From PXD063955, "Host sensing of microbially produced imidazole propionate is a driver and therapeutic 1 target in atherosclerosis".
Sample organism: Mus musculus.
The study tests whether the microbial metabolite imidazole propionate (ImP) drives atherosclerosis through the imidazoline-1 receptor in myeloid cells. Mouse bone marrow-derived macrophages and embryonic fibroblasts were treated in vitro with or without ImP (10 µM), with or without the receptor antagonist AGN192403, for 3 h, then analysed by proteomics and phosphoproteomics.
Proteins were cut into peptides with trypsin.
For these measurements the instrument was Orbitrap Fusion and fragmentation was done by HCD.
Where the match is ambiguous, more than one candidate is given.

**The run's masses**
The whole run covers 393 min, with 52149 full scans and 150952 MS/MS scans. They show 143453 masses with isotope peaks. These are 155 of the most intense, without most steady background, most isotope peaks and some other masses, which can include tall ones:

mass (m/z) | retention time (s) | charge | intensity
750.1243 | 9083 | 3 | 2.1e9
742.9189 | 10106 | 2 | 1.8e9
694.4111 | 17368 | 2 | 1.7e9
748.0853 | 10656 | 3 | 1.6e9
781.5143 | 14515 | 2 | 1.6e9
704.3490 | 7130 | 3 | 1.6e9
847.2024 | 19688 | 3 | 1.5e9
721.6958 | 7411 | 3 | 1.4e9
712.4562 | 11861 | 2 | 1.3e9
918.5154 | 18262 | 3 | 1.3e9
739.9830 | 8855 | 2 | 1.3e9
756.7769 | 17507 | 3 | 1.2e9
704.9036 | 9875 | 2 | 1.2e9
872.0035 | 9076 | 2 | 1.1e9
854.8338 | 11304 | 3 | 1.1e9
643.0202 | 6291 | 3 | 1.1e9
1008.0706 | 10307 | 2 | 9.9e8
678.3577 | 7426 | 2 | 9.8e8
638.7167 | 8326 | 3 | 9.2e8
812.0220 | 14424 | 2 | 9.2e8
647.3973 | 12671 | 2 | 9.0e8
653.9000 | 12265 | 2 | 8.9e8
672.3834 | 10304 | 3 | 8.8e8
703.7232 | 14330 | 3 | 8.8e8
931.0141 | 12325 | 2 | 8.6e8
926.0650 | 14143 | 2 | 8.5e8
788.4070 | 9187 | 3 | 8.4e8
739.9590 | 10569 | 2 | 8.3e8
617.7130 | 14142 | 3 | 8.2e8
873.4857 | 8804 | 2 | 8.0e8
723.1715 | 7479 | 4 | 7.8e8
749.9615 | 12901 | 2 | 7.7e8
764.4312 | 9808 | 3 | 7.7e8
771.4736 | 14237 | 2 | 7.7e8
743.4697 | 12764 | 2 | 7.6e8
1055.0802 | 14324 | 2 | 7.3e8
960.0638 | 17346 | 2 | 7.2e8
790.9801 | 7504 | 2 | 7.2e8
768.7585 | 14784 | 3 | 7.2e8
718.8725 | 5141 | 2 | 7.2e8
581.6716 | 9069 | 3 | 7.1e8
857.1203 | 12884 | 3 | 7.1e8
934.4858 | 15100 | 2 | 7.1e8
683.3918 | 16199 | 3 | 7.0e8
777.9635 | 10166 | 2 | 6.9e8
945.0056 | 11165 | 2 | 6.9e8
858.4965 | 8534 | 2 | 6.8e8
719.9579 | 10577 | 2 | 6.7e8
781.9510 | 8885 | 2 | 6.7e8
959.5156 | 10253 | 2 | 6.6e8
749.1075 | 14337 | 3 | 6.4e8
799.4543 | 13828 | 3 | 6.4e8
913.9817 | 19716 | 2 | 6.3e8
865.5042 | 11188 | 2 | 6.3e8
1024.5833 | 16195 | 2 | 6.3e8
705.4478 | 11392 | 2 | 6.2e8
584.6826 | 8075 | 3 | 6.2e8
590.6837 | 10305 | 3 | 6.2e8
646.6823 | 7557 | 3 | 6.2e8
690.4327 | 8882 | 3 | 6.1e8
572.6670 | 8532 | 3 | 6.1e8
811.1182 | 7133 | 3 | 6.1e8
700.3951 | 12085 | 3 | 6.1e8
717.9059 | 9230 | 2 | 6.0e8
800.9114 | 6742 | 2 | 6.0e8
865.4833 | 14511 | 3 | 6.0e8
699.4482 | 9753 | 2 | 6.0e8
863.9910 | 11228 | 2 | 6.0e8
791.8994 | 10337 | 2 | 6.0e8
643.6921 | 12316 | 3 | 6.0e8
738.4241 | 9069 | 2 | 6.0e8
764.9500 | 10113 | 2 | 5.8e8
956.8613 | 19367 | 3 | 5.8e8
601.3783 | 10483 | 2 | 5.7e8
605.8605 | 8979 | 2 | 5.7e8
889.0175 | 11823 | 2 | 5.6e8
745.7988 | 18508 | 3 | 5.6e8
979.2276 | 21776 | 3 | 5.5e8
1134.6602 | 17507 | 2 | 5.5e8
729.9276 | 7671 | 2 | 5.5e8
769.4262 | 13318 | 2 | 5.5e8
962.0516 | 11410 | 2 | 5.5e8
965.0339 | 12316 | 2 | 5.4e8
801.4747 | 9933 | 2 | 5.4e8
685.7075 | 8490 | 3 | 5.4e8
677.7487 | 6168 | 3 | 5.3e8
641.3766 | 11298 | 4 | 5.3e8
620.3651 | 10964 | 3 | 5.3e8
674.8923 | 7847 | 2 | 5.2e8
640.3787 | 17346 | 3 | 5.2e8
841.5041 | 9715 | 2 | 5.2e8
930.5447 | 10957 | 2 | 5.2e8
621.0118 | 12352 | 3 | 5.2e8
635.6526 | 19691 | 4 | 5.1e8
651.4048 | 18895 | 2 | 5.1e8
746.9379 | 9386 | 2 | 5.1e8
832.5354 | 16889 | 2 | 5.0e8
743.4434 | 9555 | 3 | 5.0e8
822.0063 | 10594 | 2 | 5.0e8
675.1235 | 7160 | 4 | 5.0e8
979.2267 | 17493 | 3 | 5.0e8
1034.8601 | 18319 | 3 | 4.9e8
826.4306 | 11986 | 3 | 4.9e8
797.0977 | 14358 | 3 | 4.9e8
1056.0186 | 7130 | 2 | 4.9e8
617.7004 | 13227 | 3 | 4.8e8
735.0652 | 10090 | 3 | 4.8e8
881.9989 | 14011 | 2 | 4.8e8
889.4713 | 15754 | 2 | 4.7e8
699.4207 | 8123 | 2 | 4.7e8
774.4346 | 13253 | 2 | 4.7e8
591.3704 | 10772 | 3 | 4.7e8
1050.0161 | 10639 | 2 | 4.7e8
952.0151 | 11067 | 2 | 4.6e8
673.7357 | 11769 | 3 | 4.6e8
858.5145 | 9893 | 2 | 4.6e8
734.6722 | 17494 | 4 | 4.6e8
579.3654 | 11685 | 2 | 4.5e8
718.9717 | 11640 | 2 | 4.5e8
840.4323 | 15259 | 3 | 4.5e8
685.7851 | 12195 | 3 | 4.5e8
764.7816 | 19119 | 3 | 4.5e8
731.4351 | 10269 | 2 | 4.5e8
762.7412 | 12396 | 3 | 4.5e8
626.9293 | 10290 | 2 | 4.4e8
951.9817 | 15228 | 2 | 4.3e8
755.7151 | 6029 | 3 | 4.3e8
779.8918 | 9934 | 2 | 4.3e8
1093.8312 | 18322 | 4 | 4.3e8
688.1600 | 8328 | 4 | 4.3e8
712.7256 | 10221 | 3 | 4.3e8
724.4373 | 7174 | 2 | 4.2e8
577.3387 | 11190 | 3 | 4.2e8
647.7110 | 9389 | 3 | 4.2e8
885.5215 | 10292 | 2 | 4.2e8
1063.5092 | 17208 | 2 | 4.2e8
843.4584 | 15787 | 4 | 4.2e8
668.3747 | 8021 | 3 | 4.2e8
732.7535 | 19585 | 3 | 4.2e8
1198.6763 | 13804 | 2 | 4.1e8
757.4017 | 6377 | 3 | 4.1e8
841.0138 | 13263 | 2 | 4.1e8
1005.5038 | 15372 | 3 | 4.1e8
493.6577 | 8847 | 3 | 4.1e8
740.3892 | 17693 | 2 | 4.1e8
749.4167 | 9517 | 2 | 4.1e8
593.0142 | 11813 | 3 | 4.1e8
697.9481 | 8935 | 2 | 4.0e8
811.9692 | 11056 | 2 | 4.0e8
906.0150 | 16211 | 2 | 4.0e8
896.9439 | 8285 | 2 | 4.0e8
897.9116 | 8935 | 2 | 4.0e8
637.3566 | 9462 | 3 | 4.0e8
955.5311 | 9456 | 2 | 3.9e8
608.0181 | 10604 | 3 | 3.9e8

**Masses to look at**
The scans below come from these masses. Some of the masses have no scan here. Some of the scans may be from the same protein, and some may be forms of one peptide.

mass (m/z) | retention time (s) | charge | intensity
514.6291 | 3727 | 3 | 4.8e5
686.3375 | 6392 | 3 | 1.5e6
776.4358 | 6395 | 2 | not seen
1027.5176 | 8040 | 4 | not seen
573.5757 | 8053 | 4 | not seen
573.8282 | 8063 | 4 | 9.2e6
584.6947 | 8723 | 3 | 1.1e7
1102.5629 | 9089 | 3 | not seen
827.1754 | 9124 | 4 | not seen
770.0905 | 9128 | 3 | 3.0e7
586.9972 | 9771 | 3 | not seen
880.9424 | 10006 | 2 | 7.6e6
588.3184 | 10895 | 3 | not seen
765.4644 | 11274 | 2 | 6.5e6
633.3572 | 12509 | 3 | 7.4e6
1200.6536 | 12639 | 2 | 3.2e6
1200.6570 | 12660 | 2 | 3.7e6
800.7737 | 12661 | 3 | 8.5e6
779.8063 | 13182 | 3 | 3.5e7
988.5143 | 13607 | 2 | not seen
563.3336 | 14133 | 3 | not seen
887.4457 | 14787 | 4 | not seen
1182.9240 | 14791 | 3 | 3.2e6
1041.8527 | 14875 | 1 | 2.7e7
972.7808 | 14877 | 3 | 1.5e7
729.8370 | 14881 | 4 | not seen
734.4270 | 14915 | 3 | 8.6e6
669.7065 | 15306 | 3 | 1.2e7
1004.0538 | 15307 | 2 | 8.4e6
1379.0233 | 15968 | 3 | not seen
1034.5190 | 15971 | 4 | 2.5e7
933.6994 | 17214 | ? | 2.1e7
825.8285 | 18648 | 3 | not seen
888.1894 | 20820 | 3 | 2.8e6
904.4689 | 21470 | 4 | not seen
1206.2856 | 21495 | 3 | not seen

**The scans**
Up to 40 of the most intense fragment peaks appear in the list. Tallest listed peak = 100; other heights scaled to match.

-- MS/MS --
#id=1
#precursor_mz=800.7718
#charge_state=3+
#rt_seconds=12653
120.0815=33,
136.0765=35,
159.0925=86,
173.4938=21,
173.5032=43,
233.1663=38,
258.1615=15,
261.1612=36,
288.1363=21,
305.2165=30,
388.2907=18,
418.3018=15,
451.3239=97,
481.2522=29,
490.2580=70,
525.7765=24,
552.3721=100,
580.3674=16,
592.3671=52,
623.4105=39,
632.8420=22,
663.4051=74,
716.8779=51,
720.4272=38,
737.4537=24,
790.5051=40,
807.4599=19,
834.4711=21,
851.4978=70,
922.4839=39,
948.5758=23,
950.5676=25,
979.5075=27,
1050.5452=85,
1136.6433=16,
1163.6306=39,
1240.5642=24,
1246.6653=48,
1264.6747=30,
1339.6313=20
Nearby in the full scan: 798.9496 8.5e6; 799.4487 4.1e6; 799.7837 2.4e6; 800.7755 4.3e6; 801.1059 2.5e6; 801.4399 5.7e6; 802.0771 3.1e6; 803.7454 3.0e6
Fragment ions: [(552.3721, "y2"), (451.3239, "y1"), (159.0925, "Imm-W"), (1050.5452, "b9"), (663.4051, "b4"), (851.4978, "y5"), (592.3671, "b3"), (1246.6653, "b11-H2O"), (1163.6306, "b10"), (623.4105, "y3"), (922.4839, "b7"), (720.4272, "b5"), (305.2165, "whole tag"), (1264.6747, "b11"), (979.5075, "b8"), (950.5676, "y6"), (737.4537, "y4"), (288.1363, "internal-TW"), (834.4711, "y5-NH3"), (807.4599, "b6"), (1136.6433, "y7")]
Assignment: (+304.21)-SSLAGSDGALTWVNNATK(+304.21)
ID confidence: 99%
Other contenders: -

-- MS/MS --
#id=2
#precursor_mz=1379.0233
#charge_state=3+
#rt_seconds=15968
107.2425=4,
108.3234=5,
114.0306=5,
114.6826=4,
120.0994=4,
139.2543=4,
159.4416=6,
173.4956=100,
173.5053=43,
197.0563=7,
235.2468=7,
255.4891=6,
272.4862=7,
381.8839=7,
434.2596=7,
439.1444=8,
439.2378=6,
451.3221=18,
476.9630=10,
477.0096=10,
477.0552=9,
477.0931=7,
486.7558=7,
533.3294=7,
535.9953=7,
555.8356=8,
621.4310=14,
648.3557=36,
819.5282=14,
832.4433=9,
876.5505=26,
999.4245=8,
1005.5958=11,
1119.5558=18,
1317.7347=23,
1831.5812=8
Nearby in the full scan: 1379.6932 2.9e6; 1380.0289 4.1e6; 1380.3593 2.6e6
Fragment ions: [(648.3557, "b3"), (876.5505, "y6"), (1317.7347, "y10"), (451.3221, "y1"), (1119.5558, "b8"), (819.5282, "y5"), (621.4310, "y3"), (1005.5958, "y7"), (832.4433, "b5"), (533.3294, "b2"), (434.2596, "b1")]
Assignment: (+304.21)-EVDPSTGELQSLQMPESEGPSSLDPSQEGPTGLK(+304.21)
ID confidence: 90%
Other contenders: -

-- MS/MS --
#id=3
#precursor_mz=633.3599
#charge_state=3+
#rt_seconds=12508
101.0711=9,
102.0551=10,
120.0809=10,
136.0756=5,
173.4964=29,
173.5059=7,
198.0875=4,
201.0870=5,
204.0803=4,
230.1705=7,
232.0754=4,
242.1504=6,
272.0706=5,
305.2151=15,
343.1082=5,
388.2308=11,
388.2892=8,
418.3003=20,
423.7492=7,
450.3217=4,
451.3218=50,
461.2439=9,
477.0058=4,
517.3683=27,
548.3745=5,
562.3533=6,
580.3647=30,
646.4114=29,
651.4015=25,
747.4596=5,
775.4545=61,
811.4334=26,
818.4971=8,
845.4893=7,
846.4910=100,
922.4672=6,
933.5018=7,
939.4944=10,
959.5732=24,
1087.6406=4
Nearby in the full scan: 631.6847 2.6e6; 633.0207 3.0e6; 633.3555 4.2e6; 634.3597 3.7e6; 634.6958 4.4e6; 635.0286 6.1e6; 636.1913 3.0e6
Fragment ions: [(846.4910, "b5"), (775.4545, "b4"), (451.3218, "y1"), (580.3647, "y2"), (646.4114, "b3"), (517.3683, "b2"), (811.4334, "y4"), (651.4015, "y3"), (959.5732, "b6"), (418.3003, "b1"), (305.2151, "whole tag"), (939.4944, "y5"), (102.0551, "Imm-E"), (101.0711, "Imm-Q"), (461.2439, "y5-H2O(2+)"), (818.4971, "a5"), (922.4672, "y5-NH3"), (562.3533, "y2-H2O"), (242.1504, "internal-IQ"), (747.4596, "a4"), (201.0870, "internal-EA"), (232.0754, "internal-C(+57.02)A"), (1087.6406, "b7"), (204.0803, "internal-C(+57.02)A-CO")]
Assignment: (+304.21)-LVEEAIQC(+57.02)AEK(+304.21)
ID confidence: 99%
Other contenders: -

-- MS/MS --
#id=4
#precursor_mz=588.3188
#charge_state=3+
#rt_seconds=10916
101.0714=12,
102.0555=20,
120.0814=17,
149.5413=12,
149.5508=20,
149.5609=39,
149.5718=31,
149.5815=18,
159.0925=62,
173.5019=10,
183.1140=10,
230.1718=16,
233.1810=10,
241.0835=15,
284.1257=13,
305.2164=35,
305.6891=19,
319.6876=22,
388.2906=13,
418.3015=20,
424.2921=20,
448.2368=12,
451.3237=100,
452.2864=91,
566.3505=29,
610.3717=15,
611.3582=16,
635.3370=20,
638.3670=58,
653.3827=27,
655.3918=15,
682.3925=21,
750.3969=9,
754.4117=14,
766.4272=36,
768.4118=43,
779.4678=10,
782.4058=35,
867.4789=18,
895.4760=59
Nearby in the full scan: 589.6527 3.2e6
Fragment ions: [(451.3237, "y1"), (159.0925, "Imm-W"), (305.2164, "whole tag"), (782.4058, "b5"), (682.3925, "y3"), (102.0555, "Imm-E"), (635.3370, "b4"), (120.0814, "Imm-F"), (611.3582, "y2"), (754.4117, "a5")]
Assignment: (+304.21)-SEGGFIWAC(+57.02)K(+304.21)
ID confidence: 90%
Other contenders: -

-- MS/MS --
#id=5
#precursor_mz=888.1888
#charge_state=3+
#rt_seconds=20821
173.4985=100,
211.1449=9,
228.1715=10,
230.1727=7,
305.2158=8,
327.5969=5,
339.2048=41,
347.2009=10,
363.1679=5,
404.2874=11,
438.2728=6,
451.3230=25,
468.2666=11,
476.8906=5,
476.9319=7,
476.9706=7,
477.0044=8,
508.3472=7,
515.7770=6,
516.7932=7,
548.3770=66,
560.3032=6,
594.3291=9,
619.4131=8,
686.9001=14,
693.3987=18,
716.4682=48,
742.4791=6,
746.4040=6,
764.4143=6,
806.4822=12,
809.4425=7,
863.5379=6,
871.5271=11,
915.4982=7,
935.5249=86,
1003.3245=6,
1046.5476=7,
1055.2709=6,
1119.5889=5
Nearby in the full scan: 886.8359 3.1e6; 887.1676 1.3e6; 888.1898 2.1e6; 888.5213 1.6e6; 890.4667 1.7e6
Fragment ions: [(935.5249, "b6"), (548.3770, "y2"), (716.4682, "y4"), (339.2048, "internal-PLQ"), (451.3230, "y1"), (693.3987, "b4"), (806.4822, "b5"), (871.5271, "b6-CH4SO"), (211.1449, "internal-PL"), (594.3291, "b3"), (619.4131, "y3"), (305.2158, "whole tag"), (438.2728, "internal-PLQV"), (863.5379, "y5"), (742.4791, "b5-CH4SO"), (363.1679, "internal-TNF")]
Assignment: (+304.21)-AM(+15.99)AVLEPLQVVITNFPAPK(+304.21)
ID confidence: 99%
Other contenders: -

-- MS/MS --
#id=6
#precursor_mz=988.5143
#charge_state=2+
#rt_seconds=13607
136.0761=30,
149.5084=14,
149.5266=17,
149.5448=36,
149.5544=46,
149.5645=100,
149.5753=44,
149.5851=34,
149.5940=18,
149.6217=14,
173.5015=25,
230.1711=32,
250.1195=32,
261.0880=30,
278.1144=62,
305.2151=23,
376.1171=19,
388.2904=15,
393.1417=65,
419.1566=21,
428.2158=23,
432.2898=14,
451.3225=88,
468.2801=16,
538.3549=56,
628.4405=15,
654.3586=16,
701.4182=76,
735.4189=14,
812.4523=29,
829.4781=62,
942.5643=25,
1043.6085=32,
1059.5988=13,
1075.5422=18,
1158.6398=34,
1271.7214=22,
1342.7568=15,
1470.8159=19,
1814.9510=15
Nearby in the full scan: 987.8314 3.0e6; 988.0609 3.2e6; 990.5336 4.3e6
Fragment ions: [(451.3225, "y1"), (701.4182, "y3"), (393.1417, "b3"), (278.1144, "b2"), (829.4781, "y4"), (538.3549, "y2"), (1158.6398, "y7"), (250.1195, "a2"), (1043.6085, "y6"), (261.0880, "b2-NH3"), (136.0761, "Imm-Y"), (812.4523, "y4-NH3"), (942.5643, "y5"), (305.2151, "whole tag"), (1271.7214, "y8"), (376.1171, "b3-NH3"), (1470.8159, "y11"), (1342.7568, "y9")]
Assignment: NYDIGAALDTIQYSK(+304.21)
ID confidence: 99%
Other contenders: -

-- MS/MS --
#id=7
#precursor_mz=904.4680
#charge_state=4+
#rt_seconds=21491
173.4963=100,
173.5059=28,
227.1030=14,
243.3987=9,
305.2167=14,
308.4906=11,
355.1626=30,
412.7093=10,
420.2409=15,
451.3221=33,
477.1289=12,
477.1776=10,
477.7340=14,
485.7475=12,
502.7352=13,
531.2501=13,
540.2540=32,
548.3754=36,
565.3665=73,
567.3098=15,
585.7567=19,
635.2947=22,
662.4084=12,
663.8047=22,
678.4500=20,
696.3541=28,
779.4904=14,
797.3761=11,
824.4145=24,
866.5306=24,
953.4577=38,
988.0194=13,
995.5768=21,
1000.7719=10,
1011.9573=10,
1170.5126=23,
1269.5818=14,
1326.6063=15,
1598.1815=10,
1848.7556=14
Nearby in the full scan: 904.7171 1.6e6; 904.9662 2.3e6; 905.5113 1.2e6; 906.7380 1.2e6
Fragment ions: [(565.3665, "y2"), (953.4577, "b5"), (451.3221, "y1"), (355.1626, "internal-PEQ"), (696.3541, "b3"), (824.4145, "b4"), (866.5306, "y5"), (1170.5126, "b7"), (995.5768, "y6"), (678.4500, "y3"), (1326.6063, "b9"), (567.3098, "b2"), (420.2409, "b1"), (227.1030, "internal-PE"), (779.4904, "y4"), (305.2167, "whole tag"), (1269.5818, "b8"), (988.0194, "y15-NH3(2+)")]
Assignment: (+304.21)-DFEQEC(+57.02)GVGVVVTPEQIEEAVESTINK(+304.21)
ID confidence: 99%
Other contenders: -

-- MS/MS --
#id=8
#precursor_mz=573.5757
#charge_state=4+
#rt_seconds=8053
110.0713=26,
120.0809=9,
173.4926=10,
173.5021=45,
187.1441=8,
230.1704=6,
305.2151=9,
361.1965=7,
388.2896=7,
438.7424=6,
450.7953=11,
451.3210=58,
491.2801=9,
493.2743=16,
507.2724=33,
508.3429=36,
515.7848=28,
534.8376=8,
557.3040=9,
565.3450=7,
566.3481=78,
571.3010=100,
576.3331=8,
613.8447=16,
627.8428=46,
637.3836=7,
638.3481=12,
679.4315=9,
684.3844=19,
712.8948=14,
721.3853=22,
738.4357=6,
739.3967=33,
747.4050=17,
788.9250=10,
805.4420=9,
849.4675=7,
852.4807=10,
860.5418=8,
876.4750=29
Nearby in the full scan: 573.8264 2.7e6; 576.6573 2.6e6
Fragment ions: [(571.3010, "b8(2+)"), (566.3481, "y2"), (451.3210, "y1"), (627.8428, "b9(2+)"), (507.2724, "b7(2+)"), (876.4750, "b6"), (110.0713, "Imm-H"), (684.3844, "b10(2+)"), (747.4050, "b12-H2O(2+)"), (712.8948, "b11(2+)"), (679.4315, "y3"), (305.2151, "whole tag"), (805.4420, "b5"), (576.3331, "b3")]
Assignment: (+304.21)-EAATQAHQILGSTIDK(+304.21)
ID confidence: 99%
Other contenders: -
Probable second peptide in the scan: (+304.21)-GEFTIETEGK(+304.21) (3+), giving b2 491.2801, y2 508.3429, y3 637.3836, b3 638.3481, y4 738.4357, b4 739.3967, b5 852.4807

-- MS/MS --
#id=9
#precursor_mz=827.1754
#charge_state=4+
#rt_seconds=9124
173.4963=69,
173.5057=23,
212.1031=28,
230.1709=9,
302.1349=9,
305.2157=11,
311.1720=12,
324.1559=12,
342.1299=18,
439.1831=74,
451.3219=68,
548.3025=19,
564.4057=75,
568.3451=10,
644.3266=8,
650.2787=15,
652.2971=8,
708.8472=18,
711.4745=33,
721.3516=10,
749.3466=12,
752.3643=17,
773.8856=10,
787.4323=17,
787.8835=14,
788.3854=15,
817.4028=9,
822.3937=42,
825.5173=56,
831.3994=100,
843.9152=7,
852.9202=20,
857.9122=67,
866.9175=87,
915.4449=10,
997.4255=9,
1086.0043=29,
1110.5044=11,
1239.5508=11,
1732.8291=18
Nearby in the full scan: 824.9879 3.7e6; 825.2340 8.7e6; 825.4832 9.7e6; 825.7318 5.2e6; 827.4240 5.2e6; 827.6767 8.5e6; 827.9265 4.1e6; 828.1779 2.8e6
Fragment ions: [(831.3994, "b14(2+)"), (866.9175, "b15(2+)"), (564.4057, "y2"), (439.1831, "internal-PPED"), (451.3219, "y1"), (857.9122, "b15-H2O(2+)"), (825.5173, "y4"), (822.3937, "b14-H2O(2+)"), (711.4745, "y3"), (1086.0043, "b19(2+)"), (212.1031, "internal-PN"), (548.3025, "b3"), (342.1299, "internal-PED"), (708.8472, "b11(2+)"), (1732.8291, "b15"), (787.4323, "y11(2+)"), (752.3643, "b12(2+)"), (788.3854, "b13(2+) isotope"), (650.2787, "internal-PPEDPN"), (787.8835, "b13(2+)"), (311.1720, "internal-PNV"), (324.1559, "internal-PPE"), (305.2157, "whole tag"), (915.4449, "b16(2+)"), (568.3451, "y7(2+)"), (302.1349, "internal-TAE"), (652.2971, "internal-PEDPNV"), (644.3266, "b10(2+)")]
Assignment: (+304.21)-AGDGRPC(+57.02)PTAESASAPPEDPNVNFLK(+304.21)
ID confidence: 99%
Other contenders: -

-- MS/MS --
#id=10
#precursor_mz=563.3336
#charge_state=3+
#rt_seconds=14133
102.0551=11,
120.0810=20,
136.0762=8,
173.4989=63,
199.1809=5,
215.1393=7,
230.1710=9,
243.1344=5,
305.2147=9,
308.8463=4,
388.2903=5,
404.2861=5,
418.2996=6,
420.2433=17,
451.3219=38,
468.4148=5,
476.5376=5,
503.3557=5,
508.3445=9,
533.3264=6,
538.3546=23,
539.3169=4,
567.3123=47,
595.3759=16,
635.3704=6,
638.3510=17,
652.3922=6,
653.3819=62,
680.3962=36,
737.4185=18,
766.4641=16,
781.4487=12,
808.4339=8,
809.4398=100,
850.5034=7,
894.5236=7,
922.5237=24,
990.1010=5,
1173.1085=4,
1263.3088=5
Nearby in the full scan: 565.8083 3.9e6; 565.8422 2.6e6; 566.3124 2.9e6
Fragment ions: no assignments
Assignment: unidentified

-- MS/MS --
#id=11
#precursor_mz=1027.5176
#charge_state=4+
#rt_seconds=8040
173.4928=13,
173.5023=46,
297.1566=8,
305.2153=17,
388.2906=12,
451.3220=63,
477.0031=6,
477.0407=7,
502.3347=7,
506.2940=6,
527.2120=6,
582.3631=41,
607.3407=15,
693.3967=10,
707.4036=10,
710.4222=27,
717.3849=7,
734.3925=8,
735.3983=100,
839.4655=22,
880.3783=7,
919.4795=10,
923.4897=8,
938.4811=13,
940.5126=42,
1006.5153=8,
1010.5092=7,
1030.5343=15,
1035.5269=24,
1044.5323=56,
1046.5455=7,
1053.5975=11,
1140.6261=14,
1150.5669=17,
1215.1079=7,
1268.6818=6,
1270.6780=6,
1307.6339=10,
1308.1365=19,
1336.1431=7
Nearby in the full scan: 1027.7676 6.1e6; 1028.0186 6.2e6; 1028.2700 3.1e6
Fragment ions: [(735.3983, "b4"), (451.3220, "y1"), (1044.5323, "b14(2+)"), (940.5126, "y5"), (582.3631, "y2"), (710.4222, "y3"), (1035.5269, "b14-H2O(2+)"), (839.4655, "y4"), (1308.1365, "b20(2+) isotope"), (305.2153, "whole tag"), (1150.5669, "b16(2+)"), (607.3407, "b3"), (1140.6261, "y7"), (1053.5975, "y6"), (693.3967, "y3-NH3"), (919.4795, "b6"), (1307.6339, "b20(2+)"), (707.4036, "a4"), (1006.5153, "b7"), (297.1566, "internal-PAQ"), (923.4897, "y5-NH3"), (1010.5092, "y17(2+)"), (1336.1431, "b21(2+)"), (717.3849, "b4-H2O"), (527.2120, "internal-PDGAGE"), (506.2940, "b2"), (1268.6818, "y8")]
Assignment: (+304.21)-SNTQPSSC(+57.02)SSEVSK(+304.21)PDGAGEGPAQSLTEQMK(+304.21)
ID confidence: 99%
Other contenders: -

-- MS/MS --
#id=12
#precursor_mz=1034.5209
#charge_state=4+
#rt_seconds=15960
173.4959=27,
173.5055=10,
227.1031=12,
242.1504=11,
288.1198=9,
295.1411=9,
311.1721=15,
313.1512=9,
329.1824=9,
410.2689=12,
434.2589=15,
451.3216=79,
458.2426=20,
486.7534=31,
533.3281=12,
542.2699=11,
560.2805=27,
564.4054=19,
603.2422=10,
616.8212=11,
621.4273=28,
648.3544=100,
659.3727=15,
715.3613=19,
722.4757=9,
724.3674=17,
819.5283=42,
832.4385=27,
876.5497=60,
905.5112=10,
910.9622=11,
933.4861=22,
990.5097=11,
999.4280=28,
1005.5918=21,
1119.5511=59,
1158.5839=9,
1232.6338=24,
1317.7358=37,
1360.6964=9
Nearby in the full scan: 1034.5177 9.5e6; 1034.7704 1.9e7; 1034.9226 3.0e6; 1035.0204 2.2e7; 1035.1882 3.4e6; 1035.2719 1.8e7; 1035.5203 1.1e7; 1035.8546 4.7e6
The same neutral mass as scan 2, in a different charge state and at about the same time. Shared peaks include scan 2's b5, b8, y1, y3, y5, y6, y7 and y10.
Fragment ions: [(648.3544, "b3"), (451.3216, "y1"), (876.5497, "y6"), (1119.5511, "b8"), (819.5283, "y5"), (1317.7358, "y10"), (621.4273, "y3"), (832.4385, "b5"), (1232.6338, "b9"), (933.4861, "b6"), (1005.5918, "y7"), (564.4054, "y2"), (434.2589, "b1"), (659.3727, "y10(2+)"), (311.1721, "internal-LQS-H2O"), (410.2689, "y5(2+)"), (227.1031, "internal-PE"), (533.3281, "b2"), (242.1504, "internal-LQ"), (990.5097, "b7"), (1158.5839, "y20(2+)"), (329.1824, "internal-LQS"), (313.1512, "internal-PSQ"), (722.4757, "y4"), (288.1198, "internal-TGE"), (295.1411, "internal-PSQ-H2O"), (1360.6964, "b10")]
Assignment: (+304.21)-EVDPSTGELQSLQMPESEGPSSLDPSQEGPTGLK(+304.21)
ID confidence: 99%
Other contenders: -

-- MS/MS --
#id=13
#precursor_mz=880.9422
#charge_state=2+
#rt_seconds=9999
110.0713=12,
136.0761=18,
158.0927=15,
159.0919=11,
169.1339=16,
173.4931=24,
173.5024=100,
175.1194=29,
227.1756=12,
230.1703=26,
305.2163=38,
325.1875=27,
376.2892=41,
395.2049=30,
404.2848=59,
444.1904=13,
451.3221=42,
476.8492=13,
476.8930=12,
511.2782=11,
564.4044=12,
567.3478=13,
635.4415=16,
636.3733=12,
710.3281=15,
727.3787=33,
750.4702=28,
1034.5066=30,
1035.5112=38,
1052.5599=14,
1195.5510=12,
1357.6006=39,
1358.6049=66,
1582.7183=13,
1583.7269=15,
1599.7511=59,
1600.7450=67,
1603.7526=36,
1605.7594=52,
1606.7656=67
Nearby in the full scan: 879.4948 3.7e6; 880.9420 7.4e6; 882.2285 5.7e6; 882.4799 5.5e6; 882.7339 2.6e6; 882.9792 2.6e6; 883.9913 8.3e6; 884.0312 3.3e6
Fragment ions: [(404.2848, "b1"), (376.2892, "a1"), (1357.6006, "y10"), (305.2163, "whole tag"), (1035.5112, "y8 isotope"), (727.3787, "b3"), (1034.5066, "y8"), (395.2049, "y3"), (175.1194, "y1"), (325.1875, "internal-PVQ"), (136.0761, "Imm-Y"), (710.3281, "y5"), (158.0927, "y1-NH3"), (567.3478, "b2"), (444.1904, "internal-QWE"), (159.0919, "Imm-W")]
Assignment: (+304.21)-VYC(+57.02)PVQWEYGR
ID confidence: 99%
Other contenders: -

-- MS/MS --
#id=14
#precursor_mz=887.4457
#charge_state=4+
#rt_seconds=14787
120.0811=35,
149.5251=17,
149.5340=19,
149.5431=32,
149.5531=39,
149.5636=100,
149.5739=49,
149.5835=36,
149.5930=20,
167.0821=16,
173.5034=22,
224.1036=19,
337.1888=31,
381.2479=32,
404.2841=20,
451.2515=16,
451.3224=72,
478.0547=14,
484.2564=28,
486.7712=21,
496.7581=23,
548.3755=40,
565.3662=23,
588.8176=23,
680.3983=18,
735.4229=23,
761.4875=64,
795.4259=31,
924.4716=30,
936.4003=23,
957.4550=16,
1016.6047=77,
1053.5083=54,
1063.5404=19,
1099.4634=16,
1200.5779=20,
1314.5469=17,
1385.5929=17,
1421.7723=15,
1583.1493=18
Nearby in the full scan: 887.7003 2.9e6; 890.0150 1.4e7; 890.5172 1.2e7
Fragment ions: [(1016.6047, "y7"), (451.3224, "y1"), (761.4875, "y4"), (1053.5083, "b6"), (120.0811, "Imm-F"), (381.2479, "y4(2+)"), (795.4259, "b4"), (924.4716, "b5"), (565.3662, "y2"), (404.2841, "b1"), (1200.5779, "b7"), (680.3983, "b3")]
Assignment: (+304.21)-VEFDEEFSGTPAEGTGEETLTPSAPVNK(+304.21)
ID confidence: 90%
Other contenders: -

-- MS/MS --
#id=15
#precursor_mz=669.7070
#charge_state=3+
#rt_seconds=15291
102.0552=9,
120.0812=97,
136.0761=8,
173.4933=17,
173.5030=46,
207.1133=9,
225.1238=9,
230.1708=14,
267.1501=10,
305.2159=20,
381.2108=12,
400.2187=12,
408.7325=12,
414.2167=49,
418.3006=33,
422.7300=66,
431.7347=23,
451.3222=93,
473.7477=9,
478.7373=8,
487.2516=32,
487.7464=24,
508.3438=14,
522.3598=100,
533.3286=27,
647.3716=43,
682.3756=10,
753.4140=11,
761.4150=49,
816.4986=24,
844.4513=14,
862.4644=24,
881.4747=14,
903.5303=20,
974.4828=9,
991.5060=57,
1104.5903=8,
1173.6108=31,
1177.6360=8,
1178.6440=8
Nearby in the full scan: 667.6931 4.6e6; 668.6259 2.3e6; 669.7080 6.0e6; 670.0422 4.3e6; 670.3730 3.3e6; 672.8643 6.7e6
Fragment ions: [(522.3598, "y2"), (120.0812, "Imm-F"), (451.3222, "y1"), (991.5060, "b6"), (761.4150, "b4"), (647.3716, "b3"), (418.3006, "b1"), (1173.6108, "b8-H2O"), (533.3286, "b2"), (816.4986, "y4"), (862.4644, "b5"), (305.2159, "whole tag"), (903.5303, "y5"), (844.4513, "b5-H2O"), (974.4828, "b6-NH3"), (102.0552, "Imm-E"), (1104.5903, "b7")]
Assignment: (+304.21)-LDNNTELSFFAK(+304.21)
ID confidence: 99%
Other contenders: -

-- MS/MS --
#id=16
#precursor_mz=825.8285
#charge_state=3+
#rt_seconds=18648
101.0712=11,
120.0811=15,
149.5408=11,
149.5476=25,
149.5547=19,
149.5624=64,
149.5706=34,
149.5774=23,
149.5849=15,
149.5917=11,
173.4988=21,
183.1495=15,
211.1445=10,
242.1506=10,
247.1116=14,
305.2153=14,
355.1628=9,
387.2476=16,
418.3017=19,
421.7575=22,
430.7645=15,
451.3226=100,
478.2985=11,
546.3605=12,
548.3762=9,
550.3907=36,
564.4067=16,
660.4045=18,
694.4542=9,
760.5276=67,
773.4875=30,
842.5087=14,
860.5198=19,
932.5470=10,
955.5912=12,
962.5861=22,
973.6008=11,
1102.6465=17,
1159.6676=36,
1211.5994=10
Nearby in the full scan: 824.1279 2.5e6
Fragment ions: [(451.3226, "y1"), (760.5276, "y4"), (1159.6676, "b8"), (550.3907, "y2"), (773.4875, "b4"), (962.5861, "y6"), (418.3017, "b1"), (860.5198, "b5"), (660.4045, "b3"), (1102.6465, "b7"), (183.1495, "internal-PI-CO"), (842.5087, "b5-H2O"), (305.2153, "whole tag"), (955.5912, "b6-H2O"), (546.3605, "b2"), (101.0712, "Imm-Q"), (973.6008, "b6"), (211.1445, "internal-PI"), (242.1506, "internal-LQ")]
Assignment: (+304.21)-LQNLSLEGLQLSDPIVK(+304.21)
ID confidence: 99%
Other contenders: -

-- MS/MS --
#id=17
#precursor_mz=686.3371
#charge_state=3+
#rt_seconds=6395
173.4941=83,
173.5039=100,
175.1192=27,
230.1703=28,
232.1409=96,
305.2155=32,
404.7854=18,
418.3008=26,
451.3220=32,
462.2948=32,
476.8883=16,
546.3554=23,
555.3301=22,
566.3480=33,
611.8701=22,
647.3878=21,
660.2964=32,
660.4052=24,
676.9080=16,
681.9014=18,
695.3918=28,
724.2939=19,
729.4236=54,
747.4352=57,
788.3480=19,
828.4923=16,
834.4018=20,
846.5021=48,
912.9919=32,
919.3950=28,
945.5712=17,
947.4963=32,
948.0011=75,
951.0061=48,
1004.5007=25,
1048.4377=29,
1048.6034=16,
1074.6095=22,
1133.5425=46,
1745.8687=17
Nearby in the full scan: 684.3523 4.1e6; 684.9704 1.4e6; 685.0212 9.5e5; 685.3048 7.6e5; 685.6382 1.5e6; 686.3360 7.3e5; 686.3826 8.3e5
Fragment ions: [(747.4352, "b5"), (729.4236, "b5-H2O"), (846.5021, "b6"), (660.2964, "y6-CH4SO"), (305.2155, "whole tag"), (1048.4377, "y9-CH4SO"), (919.3950, "y8-CH4SO"), (175.1192, "y1"), (418.3008, "b1"), (660.4052, "b4"), (546.3554, "b2"), (1074.6095, "b8"), (724.2939, "y6"), (945.5712, "b7"), (828.4923, "b6-H2O")]
Assignment: (+304.21)-IQGGSVVEMQGDEM(+15.99)TR
ID confidence: 95%
Other contenders: (+304.21)-IQGGSVVEM(+15.99)QGDEMTR (prob. 5%)
The peaks do not settle the modification site.

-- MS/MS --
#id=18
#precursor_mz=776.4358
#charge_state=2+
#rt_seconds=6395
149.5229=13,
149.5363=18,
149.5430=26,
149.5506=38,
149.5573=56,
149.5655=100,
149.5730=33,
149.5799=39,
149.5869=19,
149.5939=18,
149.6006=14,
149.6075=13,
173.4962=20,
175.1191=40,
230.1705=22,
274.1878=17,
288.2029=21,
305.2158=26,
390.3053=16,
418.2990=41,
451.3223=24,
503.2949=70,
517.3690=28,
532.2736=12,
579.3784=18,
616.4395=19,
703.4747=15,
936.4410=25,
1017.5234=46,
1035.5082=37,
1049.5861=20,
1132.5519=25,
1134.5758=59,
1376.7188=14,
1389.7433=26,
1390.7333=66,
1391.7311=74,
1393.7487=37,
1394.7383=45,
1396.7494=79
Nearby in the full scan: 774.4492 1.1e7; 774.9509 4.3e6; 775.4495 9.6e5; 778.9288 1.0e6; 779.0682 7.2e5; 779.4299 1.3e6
Fragment ions: [(503.2949, "y4"), (1134.5758, "y11"), (418.2990, "b1"), (175.1191, "y1"), (1035.5082, "y10"), (517.3690, "b2"), (305.2158, "whole tag"), (936.4410, "y9"), (288.2029, "y2"), (1049.5861, "b8"), (616.4395, "b3"), (390.3053, "a1"), (703.4747, "b4")]
Assignment: (+304.21)-LVVSGSSDNTIR
ID confidence: 99%
Other contenders: -

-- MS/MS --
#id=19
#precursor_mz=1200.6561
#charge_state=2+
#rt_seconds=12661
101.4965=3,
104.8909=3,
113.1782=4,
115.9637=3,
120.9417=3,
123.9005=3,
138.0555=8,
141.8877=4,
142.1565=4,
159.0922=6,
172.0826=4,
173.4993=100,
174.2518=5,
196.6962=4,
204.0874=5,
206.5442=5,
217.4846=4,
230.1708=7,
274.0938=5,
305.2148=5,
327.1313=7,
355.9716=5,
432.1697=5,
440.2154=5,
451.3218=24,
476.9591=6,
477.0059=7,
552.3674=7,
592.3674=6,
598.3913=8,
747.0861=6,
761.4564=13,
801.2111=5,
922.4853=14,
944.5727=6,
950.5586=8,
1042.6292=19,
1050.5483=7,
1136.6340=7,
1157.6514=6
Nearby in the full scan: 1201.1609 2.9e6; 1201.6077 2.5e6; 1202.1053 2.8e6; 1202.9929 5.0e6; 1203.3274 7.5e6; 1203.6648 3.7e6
Same neutral mass as scan 1, at another charge and at about the same time. Recurring here: that scan's b3, b7, b9, y1, y2, y6 and y7.
Fragment ions: [(451.3218, "y1"), (922.4853, "b7"), (950.5586, "y6"), (1050.5483, "b9"), (1136.6340, "y7"), (552.3674, "y2"), (592.3674, "b3"), (159.0922, "Imm-W"), (305.2148, "whole tag")]
Assignment: (+304.21)-SSLAGSDGALTWVNNATK(+304.21)
ID confidence: 90%
Other contenders: -

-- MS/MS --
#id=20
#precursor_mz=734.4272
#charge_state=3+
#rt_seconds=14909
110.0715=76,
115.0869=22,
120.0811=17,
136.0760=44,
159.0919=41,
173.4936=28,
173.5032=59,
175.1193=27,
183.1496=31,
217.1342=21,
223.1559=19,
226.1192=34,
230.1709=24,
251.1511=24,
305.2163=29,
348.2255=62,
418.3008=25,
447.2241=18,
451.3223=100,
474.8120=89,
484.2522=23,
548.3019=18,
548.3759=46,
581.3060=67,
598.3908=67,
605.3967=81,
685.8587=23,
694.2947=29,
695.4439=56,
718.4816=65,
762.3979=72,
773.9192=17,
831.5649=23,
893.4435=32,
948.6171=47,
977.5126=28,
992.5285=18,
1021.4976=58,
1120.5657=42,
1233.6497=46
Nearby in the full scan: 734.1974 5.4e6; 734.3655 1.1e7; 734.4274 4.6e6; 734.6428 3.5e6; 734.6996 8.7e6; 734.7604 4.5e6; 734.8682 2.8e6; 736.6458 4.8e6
Fragment ions: [(451.3223, "y1"), (605.3967, "y3"), (110.0715, "Imm-H"), (762.3979, "b4"), (718.4816, "y4"), (1021.4976, "b6"), (548.3759, "y2"), (1233.6497, "b8"), (1120.5657, "b7"), (893.4435, "b5"), (305.2163, "whole tag"), (251.1511, "internal-LH"), (685.8587, "b9(2+)"), (831.5649, "y5"), (223.1559, "internal-LH-CO"), (548.3019, "b2")]
Assignment: (+304.21)-NEVDMQVLHLLGPK(+304.21)
ID confidence: 99%
Other contenders: -

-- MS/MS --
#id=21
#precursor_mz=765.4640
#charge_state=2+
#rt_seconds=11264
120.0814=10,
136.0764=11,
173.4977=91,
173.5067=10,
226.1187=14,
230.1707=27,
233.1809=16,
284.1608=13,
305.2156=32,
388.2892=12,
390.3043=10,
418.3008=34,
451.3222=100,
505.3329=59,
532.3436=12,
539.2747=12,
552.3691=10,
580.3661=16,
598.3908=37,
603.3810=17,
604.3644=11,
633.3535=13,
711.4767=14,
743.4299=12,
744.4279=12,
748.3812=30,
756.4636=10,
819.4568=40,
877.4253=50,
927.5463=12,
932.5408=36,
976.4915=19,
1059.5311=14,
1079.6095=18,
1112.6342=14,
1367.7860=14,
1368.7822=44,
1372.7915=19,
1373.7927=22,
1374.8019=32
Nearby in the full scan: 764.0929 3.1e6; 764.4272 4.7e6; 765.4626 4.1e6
Fragment ions: [(451.3222, "y1"), (819.4568, "b5"), (598.3908, "y2"), (932.5408, "b6"), (418.3008, "b1"), (305.2156, "whole tag"), (1079.6095, "b7"), (603.3810, "b3"), (711.4767, "y3"), (1112.6342, "y7"), (927.5463, "y5"), (120.0814, "Imm-F"), (756.4636, "parent-H2O(2+)"), (390.3043, "a1")]
Assignment: (+304.21)-LANSELFK(+304.21)
ID confidence: 45%
Other contenders: (+304.21)-LANSEFLK(+304.21) (prob. 30%)
The order of two neighbouring residues is in doubt.

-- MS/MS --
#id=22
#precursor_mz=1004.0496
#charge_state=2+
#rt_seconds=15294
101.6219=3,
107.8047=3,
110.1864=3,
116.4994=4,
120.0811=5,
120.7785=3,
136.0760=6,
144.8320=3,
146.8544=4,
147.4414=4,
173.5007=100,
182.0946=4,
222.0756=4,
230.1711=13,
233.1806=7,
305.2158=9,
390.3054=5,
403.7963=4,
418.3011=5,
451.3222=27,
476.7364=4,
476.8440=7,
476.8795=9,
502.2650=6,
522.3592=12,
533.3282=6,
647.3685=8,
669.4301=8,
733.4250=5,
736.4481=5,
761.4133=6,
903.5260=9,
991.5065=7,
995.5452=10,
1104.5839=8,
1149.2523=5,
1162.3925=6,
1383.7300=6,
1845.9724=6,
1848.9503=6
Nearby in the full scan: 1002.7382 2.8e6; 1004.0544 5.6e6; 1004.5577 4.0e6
Same neutral mass as scan 15, at another charge and at about the same time. Recurring here: scan 15's b2, b3, b4, b6, b7, y1, y2 and y5.
Fragment ions: [(451.3222, "y1"), (522.3592, "y2"), (995.5452, "parent-NH3(2+)"), (903.5260, "y5"), (305.2158, "whole tag"), (1104.5839, "b7"), (669.4301, "y3"), (647.3685, "b3"), (991.5065, "b6"), (533.3282, "b2"), (761.4133, "b4"), (120.0811, "Imm-F"), (390.3054, "a1"), (418.3011, "b1"), (733.4250, "a4")]
Assignment: (+304.21)-LDNNTELSFFAK(+304.21)
ID confidence: 90%
Other contenders: -

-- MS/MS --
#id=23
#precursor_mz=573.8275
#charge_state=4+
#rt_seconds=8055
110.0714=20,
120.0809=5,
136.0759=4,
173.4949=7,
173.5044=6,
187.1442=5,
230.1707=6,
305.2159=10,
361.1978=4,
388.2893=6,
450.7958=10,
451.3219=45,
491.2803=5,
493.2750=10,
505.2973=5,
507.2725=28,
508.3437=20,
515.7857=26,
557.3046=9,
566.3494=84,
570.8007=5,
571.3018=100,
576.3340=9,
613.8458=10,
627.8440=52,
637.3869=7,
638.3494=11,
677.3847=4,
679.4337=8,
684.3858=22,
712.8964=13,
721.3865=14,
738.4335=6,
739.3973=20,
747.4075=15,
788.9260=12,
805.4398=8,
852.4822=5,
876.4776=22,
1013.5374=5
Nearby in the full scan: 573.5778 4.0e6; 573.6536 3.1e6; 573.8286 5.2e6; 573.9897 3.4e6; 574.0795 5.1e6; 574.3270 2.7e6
Fragment ions: [(571.3018, "b8(2+)"), (566.3494, "y2"), (627.8440, "b9(2+)"), (451.3219, "y1"), (507.2725, "b7(2+)"), (876.4776, "b6"), (684.3858, "b10(2+)"), (110.0714, "Imm-H"), (747.4075, "b12-H2O(2+)"), (712.8964, "b11(2+)"), (305.2159, "whole tag"), (576.3340, "b3"), (805.4398, "b5"), (679.4337, "y3"), (505.2973, "b2"), (1013.5374, "b7"), (677.3847, "b4")]
Assignment: (+304.21)-EAATQAHQILGSTIDK(+304.21) as its M+1 isotope
ID confidence: 99%
Other contenders: -

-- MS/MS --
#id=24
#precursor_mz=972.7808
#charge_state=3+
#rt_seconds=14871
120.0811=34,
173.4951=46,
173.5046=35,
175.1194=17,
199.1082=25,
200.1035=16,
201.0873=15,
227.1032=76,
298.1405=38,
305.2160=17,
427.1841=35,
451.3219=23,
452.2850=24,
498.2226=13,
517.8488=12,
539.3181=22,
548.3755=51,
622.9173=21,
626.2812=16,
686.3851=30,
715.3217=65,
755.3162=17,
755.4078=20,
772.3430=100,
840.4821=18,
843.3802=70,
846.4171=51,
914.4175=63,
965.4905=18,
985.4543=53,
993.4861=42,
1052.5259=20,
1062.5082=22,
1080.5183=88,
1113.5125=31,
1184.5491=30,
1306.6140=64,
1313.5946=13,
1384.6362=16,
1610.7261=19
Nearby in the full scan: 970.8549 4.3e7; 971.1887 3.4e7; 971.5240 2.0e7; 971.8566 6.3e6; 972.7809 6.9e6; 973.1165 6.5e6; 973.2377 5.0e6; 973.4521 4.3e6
Fragment ions: [(772.3430, "y7"), (1080.5183, "b6"), (227.1032, "internal-PE"), (843.3802, "y8"), (715.3217, "y6"), (1306.6140, "b8"), (914.4175, "y9"), (985.4543, "y10"), (846.4171, "b4"), (993.4861, "b5"), (298.1405, "internal-PEA"), (427.1841, "internal-EPEA"), (120.0811, "Imm-F"), (1113.5125, "y11"), (1184.5491, "y12"), (686.3851, "b3"), (199.1082, "internal-PE-CO"), (452.2850, "b1"), (539.3181, "b2"), (1062.5082, "b6-H2O"), (1052.5259, "a6"), (1610.7261, "y16"), (965.4905, "a5"), (755.3162, "y7-NH3"), (175.1194, "y1"), (305.2160, "whole tag"), (1384.6362, "y14"), (200.1035, "internal-AQ"), (626.2812, "internal-PEAEAQ"), (201.0873, "internal-EA"), (498.2226, "internal-PEAEA"), (1313.5946, "y13")]
Assignment: (+304.21)-FSFC(+57.02)FSPEPEAEAQAAAGPGPC(+57.02)ER
ID confidence: 99%
Other contenders: -

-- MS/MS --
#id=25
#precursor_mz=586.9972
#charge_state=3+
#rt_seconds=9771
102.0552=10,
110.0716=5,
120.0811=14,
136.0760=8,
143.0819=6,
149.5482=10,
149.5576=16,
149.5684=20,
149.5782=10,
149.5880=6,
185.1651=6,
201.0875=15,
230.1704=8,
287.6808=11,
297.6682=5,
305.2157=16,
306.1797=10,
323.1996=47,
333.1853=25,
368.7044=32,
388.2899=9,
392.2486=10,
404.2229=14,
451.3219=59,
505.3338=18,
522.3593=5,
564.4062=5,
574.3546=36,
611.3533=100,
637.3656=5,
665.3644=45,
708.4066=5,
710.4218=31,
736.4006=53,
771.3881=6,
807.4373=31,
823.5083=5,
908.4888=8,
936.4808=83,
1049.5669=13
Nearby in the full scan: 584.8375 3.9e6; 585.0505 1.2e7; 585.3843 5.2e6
Fragment ions: [(611.3533, "y2"), (936.4808, "b6"), (451.3219, "y1"), (736.4006, "b4"), (665.3644, "b3"), (710.4218, "y3"), (807.4373, "b5"), (505.3338, "b2"), (305.2157, "whole tag"), (201.0875, "internal-AE"), (1049.5669, "b7"), (102.0552, "Imm-E"), (306.1797, "y2(2+)"), (392.2486, "b1"), (908.4888, "a6"), (143.0819, "internal-AA"), (708.4066, "a4"), (637.3656, "a3"), (823.5083, "y4"), (297.6682, "y2-NH3(2+)")]
Assignment: (+304.21)-SLC(+57.02)AAELVC(+57.02)K(+304.21)
ID confidence: 99%
Other contenders: -

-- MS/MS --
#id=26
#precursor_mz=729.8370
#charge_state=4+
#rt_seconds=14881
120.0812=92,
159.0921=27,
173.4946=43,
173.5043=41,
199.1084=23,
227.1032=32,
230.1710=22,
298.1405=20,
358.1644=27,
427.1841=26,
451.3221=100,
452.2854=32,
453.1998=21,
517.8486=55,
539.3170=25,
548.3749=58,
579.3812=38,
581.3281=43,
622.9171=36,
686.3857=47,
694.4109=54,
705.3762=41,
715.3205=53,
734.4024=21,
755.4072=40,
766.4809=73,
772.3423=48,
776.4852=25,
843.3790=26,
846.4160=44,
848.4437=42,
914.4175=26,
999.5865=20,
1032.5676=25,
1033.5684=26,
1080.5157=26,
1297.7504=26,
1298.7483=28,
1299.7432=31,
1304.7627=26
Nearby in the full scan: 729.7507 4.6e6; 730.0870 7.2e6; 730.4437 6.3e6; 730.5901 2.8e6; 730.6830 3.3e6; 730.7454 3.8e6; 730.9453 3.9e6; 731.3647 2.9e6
Same neutral mass as scan 24, at another charge and at about the same time. Recurring here: scan 24's b2, b3, b4, b6, y6, y7, y8 and y9.
Fragment ions: [(120.0812, "Imm-F"), (715.3205, "y6"), (772.3423, "y7"), (686.3857, "b3"), (846.4160, "b4"), (452.2854, "b1"), (358.1644, "y6(2+)"), (914.4175, "y9"), (843.3790, "y8"), (1080.5157, "b6"), (427.1841, "internal-EPEA"), (539.3170, "b2"), (453.1998, "internal-PEPE"), (298.1405, "internal-PEA")]
Assignment: (+304.21)-FSFC(+57.02)FSPEPEAEAQAAAGPGPC(+57.02)ER
ID confidence: 90%
Other contenders: -

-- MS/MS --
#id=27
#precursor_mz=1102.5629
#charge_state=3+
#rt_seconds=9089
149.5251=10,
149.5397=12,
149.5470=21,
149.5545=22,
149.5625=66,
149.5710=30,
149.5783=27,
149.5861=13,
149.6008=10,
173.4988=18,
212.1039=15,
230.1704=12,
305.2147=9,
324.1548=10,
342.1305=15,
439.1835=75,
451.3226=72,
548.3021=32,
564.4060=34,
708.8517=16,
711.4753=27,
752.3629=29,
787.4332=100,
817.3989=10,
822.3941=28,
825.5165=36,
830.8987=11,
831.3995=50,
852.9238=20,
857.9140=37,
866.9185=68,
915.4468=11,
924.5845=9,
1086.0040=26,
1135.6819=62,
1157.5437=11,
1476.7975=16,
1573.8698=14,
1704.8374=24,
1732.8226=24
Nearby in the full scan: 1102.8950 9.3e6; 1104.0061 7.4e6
The same neutral mass as scan 9, at another charge. Recurring here: scan 9's b15(2+), b16(2+), b19(2+), y1, y2, y3, y4 and y11(2+).
Fragment ions: [(787.4332, "y11(2+)"), (439.1835, "internal-PPED"), (451.3226, "y1"), (866.9185, "b15(2+)"), (1135.6819, "y7"), (831.3995, "b14(2+)"), (857.9140, "b15-H2O(2+)"), (825.5165, "y4"), (564.4060, "y2"), (548.3021, "b3"), (752.3629, "b12(2+)"), (822.3941, "b14-H2O(2+)"), (711.4753, "y3"), (1086.0040, "b19(2+)"), (1704.8374, "a15"), (1732.8226, "b15"), (1476.7975, "y10"), (708.8517, "b11(2+)"), (212.1039, "internal-PN"), (342.1305, "internal-PED"), (1573.8698, "y11"), (915.4468, "b16(2+)"), (324.1548, "internal-PPE"), (924.5845, "y5"), (305.2147, "whole tag")]
Assignment: (+304.21)-AGDGRPC(+57.02)PTAESASAPPEDPNVNFLK(+304.21)
ID confidence: 90%
Other contenders: -

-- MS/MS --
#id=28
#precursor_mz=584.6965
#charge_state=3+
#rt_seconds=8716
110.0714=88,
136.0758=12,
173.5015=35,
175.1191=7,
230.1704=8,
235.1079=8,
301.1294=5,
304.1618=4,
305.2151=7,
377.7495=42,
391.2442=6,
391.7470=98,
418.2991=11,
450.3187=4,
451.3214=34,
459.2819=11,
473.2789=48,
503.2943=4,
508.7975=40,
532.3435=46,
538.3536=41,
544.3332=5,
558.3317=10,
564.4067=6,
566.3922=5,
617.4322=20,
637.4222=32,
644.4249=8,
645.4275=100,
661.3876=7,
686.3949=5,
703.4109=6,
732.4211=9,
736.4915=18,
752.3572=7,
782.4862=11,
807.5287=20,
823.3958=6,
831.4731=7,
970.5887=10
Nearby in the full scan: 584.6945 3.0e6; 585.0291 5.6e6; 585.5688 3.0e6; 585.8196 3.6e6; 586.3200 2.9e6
Fragment ions: [(645.4275, "b3"), (391.7470, "b4(2+)"), (110.0714, "Imm-H"), (473.2789, "b5(2+)"), (532.3435, "b2"), (538.3536, "y2"), (508.7975, "b6(2+)"), (451.3214, "y1"), (637.4222, "y3"), (617.4322, "a3"), (807.5287, "y5"), (736.4915, "y4"), (136.0758, "Imm-Y"), (782.4862, "b4"), (418.2991, "b1"), (558.3317, "b7(2+)"), (970.5887, "y6"), (235.1079, "internal-YA"), (305.2151, "whole tag"), (301.1294, "internal-HY")]
Assignment: (+304.21)-LNLHYAVVSK(+304.21)
ID confidence: 99%
Other contenders: -

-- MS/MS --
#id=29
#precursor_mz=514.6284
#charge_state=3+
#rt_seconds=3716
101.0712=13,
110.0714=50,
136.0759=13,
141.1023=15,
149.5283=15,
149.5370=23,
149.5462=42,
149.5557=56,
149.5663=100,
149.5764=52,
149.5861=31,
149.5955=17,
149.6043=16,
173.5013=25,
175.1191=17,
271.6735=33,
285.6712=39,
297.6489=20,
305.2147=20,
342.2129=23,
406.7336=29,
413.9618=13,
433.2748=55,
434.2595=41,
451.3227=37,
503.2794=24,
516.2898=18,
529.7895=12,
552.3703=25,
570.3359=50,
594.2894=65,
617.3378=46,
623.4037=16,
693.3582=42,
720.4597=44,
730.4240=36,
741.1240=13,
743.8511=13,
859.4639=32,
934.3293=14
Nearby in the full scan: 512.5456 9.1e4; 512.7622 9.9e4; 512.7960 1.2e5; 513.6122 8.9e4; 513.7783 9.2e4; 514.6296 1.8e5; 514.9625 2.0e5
Fragment ions: [(433.2748, "b1"), (570.3359, "b2"), (110.0714, "Imm-H"), (617.3378, "y6"), (285.6712, "b2(2+)"), (730.4240, "y7"), (859.4639, "y8"), (406.7336, "b4(2+)"), (342.2129, "b3(2+)"), (305.2147, "whole tag"), (516.2898, "y5"), (175.1191, "y1"), (101.0712, "Imm-Q")]
Assignment: (+304.21)-QHLEITGGQVR
ID confidence: 99%
Other contenders: -

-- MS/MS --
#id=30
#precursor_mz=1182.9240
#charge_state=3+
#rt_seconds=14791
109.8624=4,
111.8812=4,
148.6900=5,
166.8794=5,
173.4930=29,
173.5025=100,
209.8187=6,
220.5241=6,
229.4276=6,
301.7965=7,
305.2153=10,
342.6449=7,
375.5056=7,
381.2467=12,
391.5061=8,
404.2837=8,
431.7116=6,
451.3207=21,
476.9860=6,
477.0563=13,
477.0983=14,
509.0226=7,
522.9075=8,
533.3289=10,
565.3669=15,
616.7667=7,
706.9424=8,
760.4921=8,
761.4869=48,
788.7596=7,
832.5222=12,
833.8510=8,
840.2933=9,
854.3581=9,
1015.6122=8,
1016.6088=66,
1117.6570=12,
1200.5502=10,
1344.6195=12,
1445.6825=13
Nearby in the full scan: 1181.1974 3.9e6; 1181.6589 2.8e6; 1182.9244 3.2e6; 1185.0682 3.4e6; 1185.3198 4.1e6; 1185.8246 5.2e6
Same neutral mass as scan 14, at another charge and at about the same time. Recurring here: scan 14's b1, y1, y2, y4, y4(2+) and y7.
Fragment ions: [(1016.6088, "y7"), (761.4869, "y4"), (451.3207, "y1"), (565.3669, "y2"), (1445.6825, "b10"), (381.2467, "y4(2+)"), (1117.6570, "y8"), (832.5222, "y5"), (1344.6195, "b9"), (305.2153, "whole tag"), (533.3289, "b2"), (404.2837, "b1")]
Assignment: (+304.21)-VEFDEEFSGTPAEGTGEETLTPSAPVNK(+304.21)
ID confidence: 90%
Other contenders: -

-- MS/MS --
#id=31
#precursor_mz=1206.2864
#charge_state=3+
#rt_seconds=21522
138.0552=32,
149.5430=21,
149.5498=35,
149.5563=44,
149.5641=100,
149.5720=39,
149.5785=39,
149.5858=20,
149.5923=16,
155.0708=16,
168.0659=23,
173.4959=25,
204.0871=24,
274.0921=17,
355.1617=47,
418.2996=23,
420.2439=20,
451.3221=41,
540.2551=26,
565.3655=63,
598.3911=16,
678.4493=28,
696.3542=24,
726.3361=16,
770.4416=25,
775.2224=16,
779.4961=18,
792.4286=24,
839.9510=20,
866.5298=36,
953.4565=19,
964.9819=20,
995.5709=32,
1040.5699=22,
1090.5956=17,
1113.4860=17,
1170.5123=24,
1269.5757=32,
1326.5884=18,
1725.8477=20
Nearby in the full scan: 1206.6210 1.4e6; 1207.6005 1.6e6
Fragment ions: [(565.3655, "y2"), (355.1617, "internal-PEQ"), (451.3221, "y1"), (866.5298, "y5"), (1269.5757, "b8"), (995.5709, "y6"), (678.4493, "y3"), (696.3542, "b3"), (1170.5123, "b7"), (420.2439, "b1"), (953.4565, "b5"), (779.4961, "y4"), (1326.5884, "b9"), (1113.4860, "b6"), (726.3361, "internal-PEQIEE")]
Assignment: (+304.21)-DFEQEC(+57.02)GVGVVVTPEQIEEAVESTINK(+304.21) as its M+2 isotope
ID confidence: 95%
Other contenders: -

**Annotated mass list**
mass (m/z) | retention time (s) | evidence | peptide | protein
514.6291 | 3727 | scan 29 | (+304.21)-QHLEITGGQVR | Qars1
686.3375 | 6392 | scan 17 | (+304.21)-IQGGSVVEMQGDEM(+15.99)TR (site uncertain) | Idh1
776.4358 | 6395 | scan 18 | (+304.21)-LVVSGSSDNTIR | Fbxw11 (or a close relative)
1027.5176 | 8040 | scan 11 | (+304.21)-SNTQPSSC(+57.02)SSEVSK(+304.21)PDGAGEGPAQSLTEQMK(+304.21) | Sqstm1
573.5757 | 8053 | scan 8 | (+304.21)-EAATQAHQILGSTIDK(+304.21) | Qars1
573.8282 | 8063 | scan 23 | (+304.21)-EAATQAHQILGSTIDK(+304.21) as its M+1 isotope | Qars1
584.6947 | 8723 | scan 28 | (+304.21)-LNLHYAVVSK(+304.21) | Qars1
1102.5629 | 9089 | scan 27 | (+304.21)-AGDGRPC(+57.02)PTAESASAPPEDPNVNFLK(+304.21) | Sqstm1
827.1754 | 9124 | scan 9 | (+304.21)-AGDGRPC(+57.02)PTAESASAPPEDPNVNFLK(+304.21) | Sqstm1
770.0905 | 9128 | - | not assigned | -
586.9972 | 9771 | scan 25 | (+304.21)-SLC(+57.02)AAELVC(+57.02)K(+304.21) | Fbxw11 (or a close relative)
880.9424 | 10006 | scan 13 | (+304.21)-VYC(+57.02)PVQWEYGR | Qars1
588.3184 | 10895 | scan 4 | (+304.21)-SEGGFIWAC(+57.02)K(+304.21) | Idh1
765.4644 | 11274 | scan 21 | (+304.21)-LANSELFK(+304.21) (only a guess) | -
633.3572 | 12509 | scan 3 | (+304.21)-LVEEAIQC(+57.02)AEK(+304.21) | Echs1
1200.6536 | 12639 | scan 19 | (+304.21)-SSLAGSDGALTWVNNATK(+304.21) | Top2b
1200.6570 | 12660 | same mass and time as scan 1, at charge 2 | (+304.21)-SSLAGSDGALTWVNNATK(+304.21) | Top2b
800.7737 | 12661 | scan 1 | (+304.21)-SSLAGSDGALTWVNNATK(+304.21) | Top2b
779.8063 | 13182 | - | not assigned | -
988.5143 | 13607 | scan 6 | NYDIGAALDTIQYSK(+304.21) | Sqstm1
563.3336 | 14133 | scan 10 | not assigned | -
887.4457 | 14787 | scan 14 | (+304.21)-VEFDEEFSGTPAEGTGEETLTPSAPVNK(+304.21) | Top2b
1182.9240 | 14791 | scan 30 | (+304.21)-VEFDEEFSGTPAEGTGEETLTPSAPVNK(+304.21) | Top2b
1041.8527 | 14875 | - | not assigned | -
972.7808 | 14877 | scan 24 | (+304.21)-FSFC(+57.02)FSPEPEAEAQAAAGPGPC(+57.02)ER | Sqstm1
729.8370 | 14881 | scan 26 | (+304.21)-FSFC(+57.02)FSPEPEAEAQAAAGPGPC(+57.02)ER | Sqstm1
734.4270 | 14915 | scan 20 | (+304.21)-NEVDMQVLHLLGPK(+304.21) | Qars1
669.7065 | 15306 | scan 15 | (+304.21)-LDNNTELSFFAK(+304.21) | Idh1
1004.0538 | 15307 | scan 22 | (+304.21)-LDNNTELSFFAK(+304.21) | Idh1
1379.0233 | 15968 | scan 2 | (+304.21)-EVDPSTGELQSLQMPESEGPSSLDPSQEGPTGLK(+304.21) | Sqstm1
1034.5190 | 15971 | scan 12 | (+304.21)-EVDPSTGELQSLQMPESEGPSSLDPSQEGPTGLK(+304.21) | Sqstm1
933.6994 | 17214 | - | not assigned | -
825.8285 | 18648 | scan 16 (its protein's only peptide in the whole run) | (+304.21)-LQNLSLEGLQLSDPIVK(+304.21) | Skp2 (rests on one peptide)
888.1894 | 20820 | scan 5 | (+304.21)-AM(+15.99)AVLEPLQVVITNFPAPK(+304.21) | Qars1
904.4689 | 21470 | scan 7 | (+304.21)-DFEQEC(+57.02)GVGVVVTPEQIEEAVESTINK(+304.21) | Qars1
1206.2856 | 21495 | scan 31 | (+304.21)-DFEQEC(+57.02)GVGVVVTPEQIEEAVESTINK(+304.21) as its M+2 isotope | Qars1

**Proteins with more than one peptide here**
- Scans 1, 14, 19 and 30: 2 peptides of DNA topoisomerase 2-beta (Top2b, Q64511). These scans cover residues 4-21 and 1260-1287 of its 1612 residues.
- Scans 2, 6, 9, 11, 12, 24, 26 and 27: 5 peptides of Sequestosome-1 (Sqstm1, Q64337). These scans cover residues 23-46, 213-238, 284-314, 347-380 and 423-437 of its 442 residues.
- Scans 4, 15, 17 and 22: 3 peptides of Isocitrate dehydrogenase [NADP] cytoplasmic (Idh1, O88844). These scans cover residues 5-20, 261-270 and 346-357 of its 414 residues.
- Scans 5, 7, 8, 13, 20, 23, 28, 29 and 31: 7 peptides of Glutamine--tRNA ligase (Qars1, Q8BML9). These scans cover residues 35-50, 106-132, 167-180, 255-265, 476-496 and 568-586 of its 775 residues.
- Scans 18 and 25: 2 peptides of F-box/WD repeat-containing protein 11 (Fbxw11, Q5SRY7). These scans cover residues 143-152 and 415-426 of its 542 residues. Each could also come from a close relative.